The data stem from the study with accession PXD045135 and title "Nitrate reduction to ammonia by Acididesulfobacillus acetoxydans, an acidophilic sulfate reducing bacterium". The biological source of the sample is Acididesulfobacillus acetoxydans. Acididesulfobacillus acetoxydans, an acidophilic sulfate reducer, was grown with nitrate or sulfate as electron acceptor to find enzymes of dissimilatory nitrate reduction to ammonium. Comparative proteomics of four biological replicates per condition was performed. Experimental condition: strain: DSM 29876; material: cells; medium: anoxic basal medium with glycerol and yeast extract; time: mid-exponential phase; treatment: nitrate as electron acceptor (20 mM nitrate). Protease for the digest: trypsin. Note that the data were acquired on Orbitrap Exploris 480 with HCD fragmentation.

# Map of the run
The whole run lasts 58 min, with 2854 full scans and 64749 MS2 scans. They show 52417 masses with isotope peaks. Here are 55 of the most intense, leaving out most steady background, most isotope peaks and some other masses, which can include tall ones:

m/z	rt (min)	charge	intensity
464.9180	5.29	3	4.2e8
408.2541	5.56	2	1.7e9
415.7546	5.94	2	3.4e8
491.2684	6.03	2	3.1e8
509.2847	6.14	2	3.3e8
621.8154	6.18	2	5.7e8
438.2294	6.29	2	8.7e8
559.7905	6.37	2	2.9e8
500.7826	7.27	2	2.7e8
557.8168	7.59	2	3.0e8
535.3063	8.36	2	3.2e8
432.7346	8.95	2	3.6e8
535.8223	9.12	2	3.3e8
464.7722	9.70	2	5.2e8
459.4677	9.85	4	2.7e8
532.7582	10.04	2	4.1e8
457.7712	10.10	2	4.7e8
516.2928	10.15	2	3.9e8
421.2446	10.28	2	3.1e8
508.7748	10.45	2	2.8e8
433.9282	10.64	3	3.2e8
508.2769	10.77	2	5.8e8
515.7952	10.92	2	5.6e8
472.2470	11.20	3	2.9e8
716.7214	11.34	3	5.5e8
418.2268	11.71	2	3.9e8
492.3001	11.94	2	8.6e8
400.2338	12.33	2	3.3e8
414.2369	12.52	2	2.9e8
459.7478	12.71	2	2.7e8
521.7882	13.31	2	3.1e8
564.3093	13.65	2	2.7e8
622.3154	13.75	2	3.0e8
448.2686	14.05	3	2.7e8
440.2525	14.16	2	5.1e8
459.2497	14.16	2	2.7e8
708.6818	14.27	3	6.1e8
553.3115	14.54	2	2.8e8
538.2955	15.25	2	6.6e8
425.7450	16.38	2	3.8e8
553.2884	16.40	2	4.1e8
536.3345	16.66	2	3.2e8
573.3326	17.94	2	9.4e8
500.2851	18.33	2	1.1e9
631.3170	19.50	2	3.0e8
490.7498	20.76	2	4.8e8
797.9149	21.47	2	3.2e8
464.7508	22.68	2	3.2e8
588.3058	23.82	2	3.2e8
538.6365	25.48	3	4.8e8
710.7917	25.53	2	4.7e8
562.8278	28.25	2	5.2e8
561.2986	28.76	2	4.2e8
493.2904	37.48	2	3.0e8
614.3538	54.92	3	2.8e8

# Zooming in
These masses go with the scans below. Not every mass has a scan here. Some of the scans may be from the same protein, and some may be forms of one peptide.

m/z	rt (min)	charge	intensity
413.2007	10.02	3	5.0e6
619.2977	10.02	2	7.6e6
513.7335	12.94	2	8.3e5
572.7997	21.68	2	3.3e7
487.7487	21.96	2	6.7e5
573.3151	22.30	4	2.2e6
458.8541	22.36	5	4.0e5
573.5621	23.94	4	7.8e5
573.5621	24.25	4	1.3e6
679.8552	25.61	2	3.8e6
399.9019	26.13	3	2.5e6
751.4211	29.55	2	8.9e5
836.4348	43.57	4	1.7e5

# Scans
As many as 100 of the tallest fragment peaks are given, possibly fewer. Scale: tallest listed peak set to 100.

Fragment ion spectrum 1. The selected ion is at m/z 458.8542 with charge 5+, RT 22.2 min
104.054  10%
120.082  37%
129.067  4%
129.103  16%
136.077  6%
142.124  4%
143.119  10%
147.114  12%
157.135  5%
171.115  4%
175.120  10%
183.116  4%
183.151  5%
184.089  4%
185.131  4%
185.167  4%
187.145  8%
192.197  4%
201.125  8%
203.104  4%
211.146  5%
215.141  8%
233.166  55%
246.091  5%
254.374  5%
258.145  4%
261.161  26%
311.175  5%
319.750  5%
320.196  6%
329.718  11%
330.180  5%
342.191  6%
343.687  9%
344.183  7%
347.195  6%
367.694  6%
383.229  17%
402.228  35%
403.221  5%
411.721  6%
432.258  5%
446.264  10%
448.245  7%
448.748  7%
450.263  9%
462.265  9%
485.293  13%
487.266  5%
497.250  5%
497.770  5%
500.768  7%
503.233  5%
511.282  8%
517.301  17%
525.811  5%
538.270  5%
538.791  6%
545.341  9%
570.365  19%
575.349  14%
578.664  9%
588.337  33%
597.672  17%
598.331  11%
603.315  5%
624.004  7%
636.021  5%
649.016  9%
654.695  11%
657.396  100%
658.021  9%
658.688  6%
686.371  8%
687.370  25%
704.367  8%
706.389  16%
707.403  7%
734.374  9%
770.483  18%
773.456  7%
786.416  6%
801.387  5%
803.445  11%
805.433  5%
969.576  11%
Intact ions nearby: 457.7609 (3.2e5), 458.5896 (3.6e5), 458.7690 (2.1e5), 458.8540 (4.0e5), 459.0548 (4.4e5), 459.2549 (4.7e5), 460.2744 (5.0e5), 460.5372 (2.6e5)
Match: ITNGNGGSHVRIDPVDILKER - high, 90%
Fragment ions: y1 at 175.120; y3 at 432.258; y4 at 545.341; y5^2 at 329.718; y6 at 773.456; y8 at 969.576; y8^2 at 485.293; y15^3 at 578.664; y16^3 at 597.672; y18^3 at 654.695; b2 at 215.141; b3-H2O at 311.175; a2 at 187.145
Probably mixed in: MNKAELVAAVAEK [z=3] - y1 at 147.114; b2 at 246.091; y3 at 347.195; y4 at 446.264; y5 at 517.301; y6 at 588.337

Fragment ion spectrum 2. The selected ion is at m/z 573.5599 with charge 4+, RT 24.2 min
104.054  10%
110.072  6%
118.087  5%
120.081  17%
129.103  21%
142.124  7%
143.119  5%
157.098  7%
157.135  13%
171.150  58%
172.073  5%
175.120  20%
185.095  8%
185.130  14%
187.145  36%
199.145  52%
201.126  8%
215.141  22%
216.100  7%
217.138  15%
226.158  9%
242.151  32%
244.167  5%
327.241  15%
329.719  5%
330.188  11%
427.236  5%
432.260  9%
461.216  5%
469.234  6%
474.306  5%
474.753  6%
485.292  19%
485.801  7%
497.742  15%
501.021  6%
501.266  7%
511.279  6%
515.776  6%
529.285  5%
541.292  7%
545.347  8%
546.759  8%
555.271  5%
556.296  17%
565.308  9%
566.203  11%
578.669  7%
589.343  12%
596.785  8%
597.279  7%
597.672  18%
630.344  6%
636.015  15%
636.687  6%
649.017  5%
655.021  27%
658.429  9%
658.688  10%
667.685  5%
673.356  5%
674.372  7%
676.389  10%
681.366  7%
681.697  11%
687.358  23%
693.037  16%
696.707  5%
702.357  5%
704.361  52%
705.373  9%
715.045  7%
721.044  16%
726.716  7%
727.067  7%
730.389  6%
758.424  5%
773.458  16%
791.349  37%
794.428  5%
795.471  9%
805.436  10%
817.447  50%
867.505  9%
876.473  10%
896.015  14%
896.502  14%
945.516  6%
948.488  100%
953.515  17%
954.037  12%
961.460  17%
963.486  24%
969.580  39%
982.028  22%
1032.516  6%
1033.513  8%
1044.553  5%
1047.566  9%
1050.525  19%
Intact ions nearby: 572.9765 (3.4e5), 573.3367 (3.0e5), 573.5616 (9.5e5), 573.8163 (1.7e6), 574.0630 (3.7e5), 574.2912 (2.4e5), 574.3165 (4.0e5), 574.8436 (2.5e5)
Relative to scan 1, the neutral mass is about 0.98 Da heavier. Shared peaks include scan 1's y3, y4, y5^2, y6, y8, y8^2, y15^3 and y16^3. Moved by the same mass, divided by the ion's charge: scan 1's y18^3 to 655.021.
Match: ITNGN(+0.98)GGSHVRIDPVDILKER - high, 90%
Fragment ions: y1 at 175.120; y3 at 432.260; y4 at 545.347; y5 at 658.429; y5^2 at 329.719; y6 at 773.458; y8 at 969.580; y8^2 at 485.292; y13^2 at 795.471; y15^3 at 578.669; y16^3 at 597.672; y17^2 at 953.515; y17^3 at 636.015; y18^2 at 982.028; y18^3 at 655.021; y19^3 at 693.037; y20^3 at 726.716; b2 at 215.141; a2 at 187.145; imm(H) at 110.072

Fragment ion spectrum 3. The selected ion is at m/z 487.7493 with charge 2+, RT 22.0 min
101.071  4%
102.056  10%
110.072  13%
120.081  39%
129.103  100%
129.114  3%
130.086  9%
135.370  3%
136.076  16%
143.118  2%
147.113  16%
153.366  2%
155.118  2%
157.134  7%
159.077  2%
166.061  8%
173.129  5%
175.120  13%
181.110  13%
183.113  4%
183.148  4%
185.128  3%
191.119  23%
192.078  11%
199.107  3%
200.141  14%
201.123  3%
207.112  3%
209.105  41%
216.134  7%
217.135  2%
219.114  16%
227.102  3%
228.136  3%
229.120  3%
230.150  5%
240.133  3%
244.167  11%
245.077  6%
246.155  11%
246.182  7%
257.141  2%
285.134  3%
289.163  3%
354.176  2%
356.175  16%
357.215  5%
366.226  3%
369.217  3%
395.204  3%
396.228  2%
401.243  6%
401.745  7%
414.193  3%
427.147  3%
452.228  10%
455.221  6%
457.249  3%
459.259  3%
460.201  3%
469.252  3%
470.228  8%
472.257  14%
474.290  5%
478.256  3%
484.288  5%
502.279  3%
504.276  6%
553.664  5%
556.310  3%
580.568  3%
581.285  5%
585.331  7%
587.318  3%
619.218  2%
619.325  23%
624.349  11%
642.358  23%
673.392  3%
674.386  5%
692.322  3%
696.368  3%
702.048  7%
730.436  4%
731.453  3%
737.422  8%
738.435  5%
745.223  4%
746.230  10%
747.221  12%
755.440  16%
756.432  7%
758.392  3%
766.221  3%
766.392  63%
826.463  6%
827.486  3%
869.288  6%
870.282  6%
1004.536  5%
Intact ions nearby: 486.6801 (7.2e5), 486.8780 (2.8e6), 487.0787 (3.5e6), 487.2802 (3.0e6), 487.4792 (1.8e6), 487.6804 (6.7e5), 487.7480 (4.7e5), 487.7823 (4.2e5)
Match: AHFFPEAR - very high, 99%
Fragment ions: y1 at 175.120; y2 at 246.155; y4 at 472.257; y5 at 619.325; y6 at 766.392; y7^2 at 452.228; b2 at 209.105; b3 at 356.175; a2 at 181.110; imm(E) at 102.056; imm(H) at 110.072; imm(F) at 120.081; imm(R) at 129.114

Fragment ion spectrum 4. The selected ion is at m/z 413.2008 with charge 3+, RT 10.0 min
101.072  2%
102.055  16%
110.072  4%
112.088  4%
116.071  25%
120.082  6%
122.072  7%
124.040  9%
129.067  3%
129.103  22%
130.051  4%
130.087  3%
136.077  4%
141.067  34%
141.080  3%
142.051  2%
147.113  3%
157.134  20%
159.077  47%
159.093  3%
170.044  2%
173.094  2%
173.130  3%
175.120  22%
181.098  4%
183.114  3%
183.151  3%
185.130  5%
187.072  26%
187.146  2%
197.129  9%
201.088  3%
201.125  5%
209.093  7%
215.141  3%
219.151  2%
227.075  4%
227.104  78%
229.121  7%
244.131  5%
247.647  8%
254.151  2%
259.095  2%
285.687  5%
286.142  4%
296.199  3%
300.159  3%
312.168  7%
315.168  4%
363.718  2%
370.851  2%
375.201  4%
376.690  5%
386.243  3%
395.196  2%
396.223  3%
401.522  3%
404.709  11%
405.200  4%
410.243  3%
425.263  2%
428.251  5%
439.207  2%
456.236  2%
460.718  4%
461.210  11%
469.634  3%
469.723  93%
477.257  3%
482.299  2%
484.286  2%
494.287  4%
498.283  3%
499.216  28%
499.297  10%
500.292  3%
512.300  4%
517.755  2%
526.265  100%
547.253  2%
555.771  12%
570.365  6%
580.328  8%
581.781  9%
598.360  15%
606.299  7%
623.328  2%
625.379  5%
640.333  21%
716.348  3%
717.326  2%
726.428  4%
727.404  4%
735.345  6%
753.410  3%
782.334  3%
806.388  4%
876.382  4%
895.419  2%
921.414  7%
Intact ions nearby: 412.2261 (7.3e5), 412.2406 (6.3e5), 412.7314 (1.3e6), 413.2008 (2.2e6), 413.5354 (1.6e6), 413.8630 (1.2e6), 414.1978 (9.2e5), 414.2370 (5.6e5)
Match: GEIDAEEYRR - very high, 99%
Fragment ions: y1 at 175.120; y3 at 494.287; y3^2 at 247.647; y4 at 623.328; y4^2 at 312.168; y5^2 at 376.690; y7^2 at 469.723; y8^2 at 526.265; b2 at 187.072; b3 at 300.159; y3-NH3 at 477.257; y4-NH3 at 606.299; y5-NH3 at 735.345; y6-NH3 at 806.388; y7-NH3 at 921.414; y7-H2O^2 at 460.718; y7-NH3^2 at 461.210; y8-NH3^2 at 517.755; y9-H2O^2 at 581.781; a2 at 159.077; int(AE-CO) at 173.094; int(AE) at 201.088; int(ID-CO) at 201.125; int(ID) at 229.121; int(EE) at 259.095; imm(E) at 102.055; imm(R-NH3) at 112.088; imm(Y) at 136.077

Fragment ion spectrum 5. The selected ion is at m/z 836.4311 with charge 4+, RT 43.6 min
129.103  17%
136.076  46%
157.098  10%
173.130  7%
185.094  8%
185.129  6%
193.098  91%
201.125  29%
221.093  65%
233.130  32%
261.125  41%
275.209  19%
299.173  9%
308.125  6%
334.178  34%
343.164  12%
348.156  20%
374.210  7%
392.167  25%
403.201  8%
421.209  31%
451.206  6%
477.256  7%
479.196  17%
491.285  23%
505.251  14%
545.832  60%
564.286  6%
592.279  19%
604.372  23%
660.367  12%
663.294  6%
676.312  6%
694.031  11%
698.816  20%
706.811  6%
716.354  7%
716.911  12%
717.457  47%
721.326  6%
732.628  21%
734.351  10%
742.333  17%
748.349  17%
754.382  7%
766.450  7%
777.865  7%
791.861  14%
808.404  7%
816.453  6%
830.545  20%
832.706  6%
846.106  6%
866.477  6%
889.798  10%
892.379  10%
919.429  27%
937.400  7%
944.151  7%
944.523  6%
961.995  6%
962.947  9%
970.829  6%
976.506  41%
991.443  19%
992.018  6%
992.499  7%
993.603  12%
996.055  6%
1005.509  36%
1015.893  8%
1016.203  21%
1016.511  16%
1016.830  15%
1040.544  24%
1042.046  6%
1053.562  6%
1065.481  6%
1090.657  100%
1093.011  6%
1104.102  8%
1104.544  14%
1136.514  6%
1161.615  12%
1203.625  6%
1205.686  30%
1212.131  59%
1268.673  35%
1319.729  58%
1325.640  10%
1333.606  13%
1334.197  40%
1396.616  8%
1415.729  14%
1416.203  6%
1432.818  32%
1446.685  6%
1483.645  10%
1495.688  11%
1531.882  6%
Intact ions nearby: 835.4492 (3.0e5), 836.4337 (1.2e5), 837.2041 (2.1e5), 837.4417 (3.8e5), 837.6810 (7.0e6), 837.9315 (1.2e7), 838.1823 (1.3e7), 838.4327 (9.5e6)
Match: no confident match

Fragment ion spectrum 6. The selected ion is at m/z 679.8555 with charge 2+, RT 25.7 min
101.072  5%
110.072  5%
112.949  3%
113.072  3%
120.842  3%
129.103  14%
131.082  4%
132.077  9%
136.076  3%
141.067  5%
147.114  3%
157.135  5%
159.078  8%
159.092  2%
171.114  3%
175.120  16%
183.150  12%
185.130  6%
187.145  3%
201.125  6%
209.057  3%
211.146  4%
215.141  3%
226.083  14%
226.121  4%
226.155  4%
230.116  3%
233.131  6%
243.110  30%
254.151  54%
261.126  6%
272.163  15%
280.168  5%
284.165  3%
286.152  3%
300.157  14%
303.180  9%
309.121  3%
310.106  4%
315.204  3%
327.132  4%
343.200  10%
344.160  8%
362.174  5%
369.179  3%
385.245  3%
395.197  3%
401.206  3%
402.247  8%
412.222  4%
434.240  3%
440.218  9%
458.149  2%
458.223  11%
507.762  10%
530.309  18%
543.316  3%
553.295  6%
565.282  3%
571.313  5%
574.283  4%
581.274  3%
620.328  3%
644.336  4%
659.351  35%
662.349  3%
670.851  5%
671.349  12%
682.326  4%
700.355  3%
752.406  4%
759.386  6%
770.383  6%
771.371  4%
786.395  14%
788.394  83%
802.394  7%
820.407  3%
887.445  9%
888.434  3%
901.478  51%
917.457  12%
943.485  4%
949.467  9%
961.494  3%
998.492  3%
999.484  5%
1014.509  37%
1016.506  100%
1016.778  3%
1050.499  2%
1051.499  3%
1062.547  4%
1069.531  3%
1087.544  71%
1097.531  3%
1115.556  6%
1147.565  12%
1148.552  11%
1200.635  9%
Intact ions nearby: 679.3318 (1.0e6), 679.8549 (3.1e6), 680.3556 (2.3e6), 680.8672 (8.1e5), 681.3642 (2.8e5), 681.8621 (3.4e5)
Match: GTLADIEEQVQR - very high, 99%
Fragment ions: y1 at 175.120; y2 at 303.180; y3 at 402.247; y4 at 530.309; y5 at 659.351; y6 at 788.394; y7 at 901.478; y8 at 1016.506; y9 at 1087.544; y10 at 1200.635; b2 at 159.078; b3 at 272.163; b4 at 343.200; b5 at 458.223; b6 at 571.313; b7 at 700.355; y2-NH3 at 286.152; y6-H2O at 770.383; y6-NH3 at 771.371; y8-H2O at 998.492; y8-NH3 at 999.484; y9-H2O at 1069.531; b2-H2O at 141.067; b3-H2O at 254.151; b5-H2O at 440.218; a2 at 131.082; a4 at 315.204; a6 at 543.316; prec-H2O^2 at 670.851; int(LA-CO) at 157.135; int(LA) at 185.130; int(TL-CO) at 187.145; int(TL) at 215.141; int(LAD) at 300.157; int(TLAD) at 401.206; imm(Q) at 101.072
Probably mixed in: NQTPPAEWTWK [z=2] - y1 at 147.114; b2 at 243.110; b3 at 344.160; y3 at 434.240; y6 at 820.407; y7 at 917.457; y8 at 1014.509; y9 at 1115.556

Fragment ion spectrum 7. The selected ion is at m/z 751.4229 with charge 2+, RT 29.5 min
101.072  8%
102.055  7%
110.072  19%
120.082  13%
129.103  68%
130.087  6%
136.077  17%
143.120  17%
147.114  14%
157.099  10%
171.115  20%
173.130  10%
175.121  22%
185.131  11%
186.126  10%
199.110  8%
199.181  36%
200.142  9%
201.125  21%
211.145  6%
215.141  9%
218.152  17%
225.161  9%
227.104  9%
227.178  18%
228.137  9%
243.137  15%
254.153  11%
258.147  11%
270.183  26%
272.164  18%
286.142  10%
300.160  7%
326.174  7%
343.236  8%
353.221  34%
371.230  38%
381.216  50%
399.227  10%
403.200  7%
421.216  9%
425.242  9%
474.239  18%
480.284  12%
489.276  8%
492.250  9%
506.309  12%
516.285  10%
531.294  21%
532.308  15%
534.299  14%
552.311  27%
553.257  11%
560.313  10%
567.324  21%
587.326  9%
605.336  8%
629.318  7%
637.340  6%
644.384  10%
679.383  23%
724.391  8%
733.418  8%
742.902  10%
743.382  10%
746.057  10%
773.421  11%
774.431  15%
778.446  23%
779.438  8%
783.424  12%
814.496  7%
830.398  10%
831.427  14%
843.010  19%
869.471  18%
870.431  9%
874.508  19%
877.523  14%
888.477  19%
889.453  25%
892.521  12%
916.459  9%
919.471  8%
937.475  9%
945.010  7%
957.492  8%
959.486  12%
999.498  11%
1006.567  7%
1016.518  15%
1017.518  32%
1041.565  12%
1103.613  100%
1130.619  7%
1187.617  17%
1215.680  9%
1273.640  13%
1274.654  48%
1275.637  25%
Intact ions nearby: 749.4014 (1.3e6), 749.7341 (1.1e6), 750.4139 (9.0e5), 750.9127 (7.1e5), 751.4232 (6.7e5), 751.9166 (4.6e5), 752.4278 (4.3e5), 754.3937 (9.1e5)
Match: VGLEPEVVFTGGVAK - very high, 99%
Fragment ions: y1 at 147.114; y2 at 218.152; y6 at 532.308; y7 at 679.383; y8 at 778.446; y9 at 877.523; y10 at 1006.567; y11 at 1103.613; y11^2 at 552.311; b2 at 157.099; b3 at 270.183; b4 at 399.227; b7 at 724.391; y1-NH3 at 130.087; y2-H2O at 200.142; y2-NH3 at 201.125; b4-H2O at 381.216; a2 at 129.103; prec-NH3^2 at 742.902; int(GVA) at 228.137; int(PEV) at 326.174; int(PEVV) at 425.242; imm(E) at 102.055; imm(F) at 120.082
Probably mixed in: ILSGLQDEIAGEVR [z=2] - y1 at 175.121; b2 at 227.178; b4 at 371.230; y5 at 531.294; y7 at 773.421; y12 at 1273.640

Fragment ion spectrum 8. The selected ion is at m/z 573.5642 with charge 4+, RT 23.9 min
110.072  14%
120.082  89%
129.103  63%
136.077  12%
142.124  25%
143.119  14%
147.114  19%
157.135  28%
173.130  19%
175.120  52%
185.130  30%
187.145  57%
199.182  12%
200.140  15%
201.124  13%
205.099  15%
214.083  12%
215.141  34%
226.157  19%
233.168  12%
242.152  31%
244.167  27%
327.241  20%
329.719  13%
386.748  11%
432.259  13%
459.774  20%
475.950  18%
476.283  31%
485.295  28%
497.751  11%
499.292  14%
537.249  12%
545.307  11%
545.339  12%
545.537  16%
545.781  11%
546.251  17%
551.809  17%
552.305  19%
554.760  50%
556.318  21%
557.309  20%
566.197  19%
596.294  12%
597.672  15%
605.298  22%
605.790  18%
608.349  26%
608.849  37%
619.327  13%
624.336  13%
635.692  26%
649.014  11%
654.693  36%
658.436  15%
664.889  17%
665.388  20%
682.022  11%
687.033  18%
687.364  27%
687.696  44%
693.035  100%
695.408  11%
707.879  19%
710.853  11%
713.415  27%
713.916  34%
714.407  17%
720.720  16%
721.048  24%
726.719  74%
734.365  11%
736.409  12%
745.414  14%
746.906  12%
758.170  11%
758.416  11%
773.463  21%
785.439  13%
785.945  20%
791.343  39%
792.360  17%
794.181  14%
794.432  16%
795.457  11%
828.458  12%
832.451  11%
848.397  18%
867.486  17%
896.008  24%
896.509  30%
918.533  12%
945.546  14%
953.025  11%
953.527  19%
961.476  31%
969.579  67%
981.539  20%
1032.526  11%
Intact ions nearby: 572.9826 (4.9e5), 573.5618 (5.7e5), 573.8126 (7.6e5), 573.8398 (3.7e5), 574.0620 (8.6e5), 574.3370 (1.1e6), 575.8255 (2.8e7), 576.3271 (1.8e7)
Same precursor as scan 2 and at about the same time. A modification may sit on another residue here, which would move the fragments between the two sites. Shared peaks include that scan's y5^2, y6, y8, y8^2, y13^2, y16^3, y19^3 and y20^3.
Match: ITN(+0.98)GNGGSHVRIDPVDILKER - low, 55%; alternatively ITNGNGGSHVRIDPVDILKER at M+1 - low, 40%
The 1 Da shift has two readings: isotope or deamidation.
Fragment ions (best match): y1 at 175.120; y3 at 432.259; y4 at 545.339; y5 at 658.436; y5^2 at 329.719; y6 at 773.463; y8 at 969.579; y8^2 at 485.295; y13^2 at 795.457; y15^2 at 867.486; y16^2 at 896.008; y16^3 at 597.672; y17^2 at 953.025; y17^3 at 635.692; y18^2 at 981.539; y18^3 at 654.693; y19^3 at 693.035; y20^3 at 726.719; b2 at 215.141; y8-H2O^2 at 476.283; a2 at 187.145; imm(H) at 110.072; y16^2 13C at 896.509; y17^2 13C at 953.527

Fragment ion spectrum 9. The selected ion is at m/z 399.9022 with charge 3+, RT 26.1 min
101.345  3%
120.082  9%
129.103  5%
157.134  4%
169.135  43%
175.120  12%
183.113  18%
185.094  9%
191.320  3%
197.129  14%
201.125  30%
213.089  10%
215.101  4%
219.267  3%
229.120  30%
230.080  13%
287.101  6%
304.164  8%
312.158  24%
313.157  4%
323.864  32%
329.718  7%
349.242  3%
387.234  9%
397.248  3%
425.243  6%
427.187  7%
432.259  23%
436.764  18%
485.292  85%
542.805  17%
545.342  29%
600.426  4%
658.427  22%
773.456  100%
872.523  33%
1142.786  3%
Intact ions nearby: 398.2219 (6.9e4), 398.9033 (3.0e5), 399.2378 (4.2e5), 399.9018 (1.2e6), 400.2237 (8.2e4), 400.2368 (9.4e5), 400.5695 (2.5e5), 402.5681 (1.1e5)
Against scan 1, this peptide measures about 1092.55 Da lighter. Recurring here: scan 1's y1, y3, y4, y5^2, y6 and y8^2.
Match: IDPVDILKER - very high, 99%
Fragment ions: y1 at 175.120; y2 at 304.164; y3 at 432.259; y4 at 545.342; y5 at 658.427; y5^2 at 329.718; y6 at 773.456; y6^2 at 387.234; y7 at 872.523; y7^2 at 436.764; y8^2 at 485.292; y8^3 at 323.864; y9^2 at 542.805; b2 at 229.120; b4 at 425.243; a2 at 201.125; a4 at 397.248; int(PV-CO) at 169.135; int(DP-CO) at 185.094; int(PV) at 197.129; int(DP) at 213.089; int(DPV) at 312.158; int(DPVD) at 427.187

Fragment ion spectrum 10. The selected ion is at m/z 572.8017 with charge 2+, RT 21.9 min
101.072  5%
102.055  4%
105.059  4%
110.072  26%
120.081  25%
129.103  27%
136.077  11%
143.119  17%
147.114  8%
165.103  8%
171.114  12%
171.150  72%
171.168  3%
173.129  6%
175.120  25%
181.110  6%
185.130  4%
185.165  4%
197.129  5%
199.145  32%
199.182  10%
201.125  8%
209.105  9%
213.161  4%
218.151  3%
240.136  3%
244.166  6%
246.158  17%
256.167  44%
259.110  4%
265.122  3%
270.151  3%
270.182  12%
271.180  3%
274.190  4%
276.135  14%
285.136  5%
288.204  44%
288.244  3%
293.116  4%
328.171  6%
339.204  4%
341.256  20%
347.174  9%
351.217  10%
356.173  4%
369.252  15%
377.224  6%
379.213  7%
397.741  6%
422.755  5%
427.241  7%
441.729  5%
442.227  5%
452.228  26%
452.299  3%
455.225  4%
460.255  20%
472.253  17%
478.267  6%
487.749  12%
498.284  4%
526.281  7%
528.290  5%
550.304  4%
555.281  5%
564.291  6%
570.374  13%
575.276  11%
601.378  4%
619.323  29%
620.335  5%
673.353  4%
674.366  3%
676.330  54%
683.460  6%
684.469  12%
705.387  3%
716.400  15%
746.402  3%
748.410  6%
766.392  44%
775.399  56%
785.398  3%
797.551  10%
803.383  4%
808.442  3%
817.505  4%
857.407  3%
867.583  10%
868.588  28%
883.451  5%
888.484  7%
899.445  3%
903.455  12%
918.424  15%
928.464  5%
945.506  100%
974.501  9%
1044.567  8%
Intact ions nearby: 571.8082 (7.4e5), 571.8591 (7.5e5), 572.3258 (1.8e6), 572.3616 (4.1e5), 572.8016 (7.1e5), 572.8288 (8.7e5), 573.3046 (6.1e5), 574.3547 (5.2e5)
Against scan 3, this peptide measures about 170.10 Da heavier. Recurring here: that scan's y1, y2, y4, y5, y6 and y7^2. Moved by the same mass: that scan's b2 to 379.213 (b4 here), b3 to 526.281 (b5 here).
Match: GIAHFFPEAR - very high, 99%
Fragment ions: y1 at 175.120; y2 at 246.158; y4 at 472.253; y5 at 619.323; y6 at 766.392; y7 at 903.455; y7^2 at 452.228; y8 at 974.501; y8^2 at 487.749; b2 at 171.114; b4 at 379.213; b5 at 526.281; b6 at 673.353; b8 at 899.445; y4-NH3 at 455.225; b6-H2O^2 at 328.171; a2 at 143.119; a4 at 351.217; a5 at 498.284; prec-NH3^2 at 564.291; int(AHF) at 356.173; imm(E) at 102.055; imm(H) at 110.072; imm(F) at 120.081
Probably mixed in: VVGLVTDGDLR [z=2] - b2 at 199.145; b3 at 256.167; y2 at 288.204; b4 at 369.252; y4 at 460.255; y6 at 676.330; y7 at 775.399; y8 at 888.484; y9 at 945.506

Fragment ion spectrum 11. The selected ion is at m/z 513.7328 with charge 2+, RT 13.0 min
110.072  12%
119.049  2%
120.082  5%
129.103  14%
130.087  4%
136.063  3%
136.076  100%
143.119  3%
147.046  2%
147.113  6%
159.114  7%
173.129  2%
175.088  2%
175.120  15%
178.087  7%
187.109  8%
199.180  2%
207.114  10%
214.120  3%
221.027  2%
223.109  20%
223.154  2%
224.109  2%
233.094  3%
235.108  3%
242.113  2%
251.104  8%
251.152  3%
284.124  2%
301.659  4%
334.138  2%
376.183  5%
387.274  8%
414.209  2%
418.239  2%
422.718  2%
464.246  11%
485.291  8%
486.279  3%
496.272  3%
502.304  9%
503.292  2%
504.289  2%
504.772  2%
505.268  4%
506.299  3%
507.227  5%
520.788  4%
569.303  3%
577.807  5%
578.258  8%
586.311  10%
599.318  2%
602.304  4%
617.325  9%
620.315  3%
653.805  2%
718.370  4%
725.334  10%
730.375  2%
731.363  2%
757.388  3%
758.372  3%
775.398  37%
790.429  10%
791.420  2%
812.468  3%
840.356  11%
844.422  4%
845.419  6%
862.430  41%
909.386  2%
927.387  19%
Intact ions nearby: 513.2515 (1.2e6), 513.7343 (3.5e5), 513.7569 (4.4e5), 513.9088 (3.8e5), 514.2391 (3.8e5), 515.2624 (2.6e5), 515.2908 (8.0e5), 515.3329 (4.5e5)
Match: VSDFAMNDK - very high, 99%
Fragment ions: y1 at 147.113; y3 at 376.183; y4 at 507.227; y5 at 578.258; y6 at 725.334; y7 at 840.356; y8 at 927.387; b2 at 187.109; y1-H2O at 129.103; y1-NH3 at 130.087; y8-H2O at 909.386; b3-H2O at 284.124; a2 at 159.114; imm(F) at 120.082

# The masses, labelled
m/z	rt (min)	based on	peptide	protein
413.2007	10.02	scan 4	GEIDAEEYRR	SHOCT domain protein (A0A8S0Y357)
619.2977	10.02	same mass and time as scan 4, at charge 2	GEIDAEEYRR	SHOCT domain protein (A0A8S0Y357)
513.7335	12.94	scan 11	VSDFAMNDK	Activator of (R)-2-hydroxyglutaryl-CoA dehydratase (A0A8S0WNB9)
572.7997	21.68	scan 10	GIAHFFPEAR	Activator of (R)-2-hydroxyglutaryl-CoA dehydratase (A0A8S0WNB9)
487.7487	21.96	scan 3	AHFFPEAR	Activator of (R)-2-hydroxyglutaryl-CoA dehydratase (A0A8S0WNB9)
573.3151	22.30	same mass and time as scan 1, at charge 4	ITNGNGGSHVRIDPVDILKER	SHOCT domain protein (A0A8S0Y357)
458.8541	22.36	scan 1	ITNGNGGSHVRIDPVDILKER	SHOCT domain protein (A0A8S0Y357)
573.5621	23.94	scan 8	ITN(+0.98)GNGGSHVRIDPVDILKER (uncertain)	SHOCT domain protein (A0A8S0Y357)
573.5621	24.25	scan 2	ITNGN(+0.98)GGSHVRIDPVDILKER	SHOCT domain protein (A0A8S0Y357)
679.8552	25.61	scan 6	GTLADIEEQVQR	Cobalt-precorrin-4 C(11)-methyltransferase (A0A8S0WPG7)
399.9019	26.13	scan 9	IDPVDILKER	SHOCT domain protein (A0A8S0Y357)
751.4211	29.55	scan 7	VGLEPEVVFTGGVAK	Activator of (R)-2-hydroxyglutaryl-CoA dehydratase (A0A8S0WNB9)
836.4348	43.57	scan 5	unassigned	-

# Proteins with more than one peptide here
- Scans 1, 2, 4, 8 and 9: 3 peptides of SHOCT domain protein (DEACI_1590, A0A8S0Y357). These scans cover residues 51-71 and 75-84 of its 91 residues.
- Scans 3, 7, 10 and 11: 4 peptides of Activator of (R)-2-hydroxyglutaryl-CoA dehydratase (DEACI_1857, A0A8S0WNB9). These scans cover residues 88-97, 118-126 and 206-220 of its 259 residues.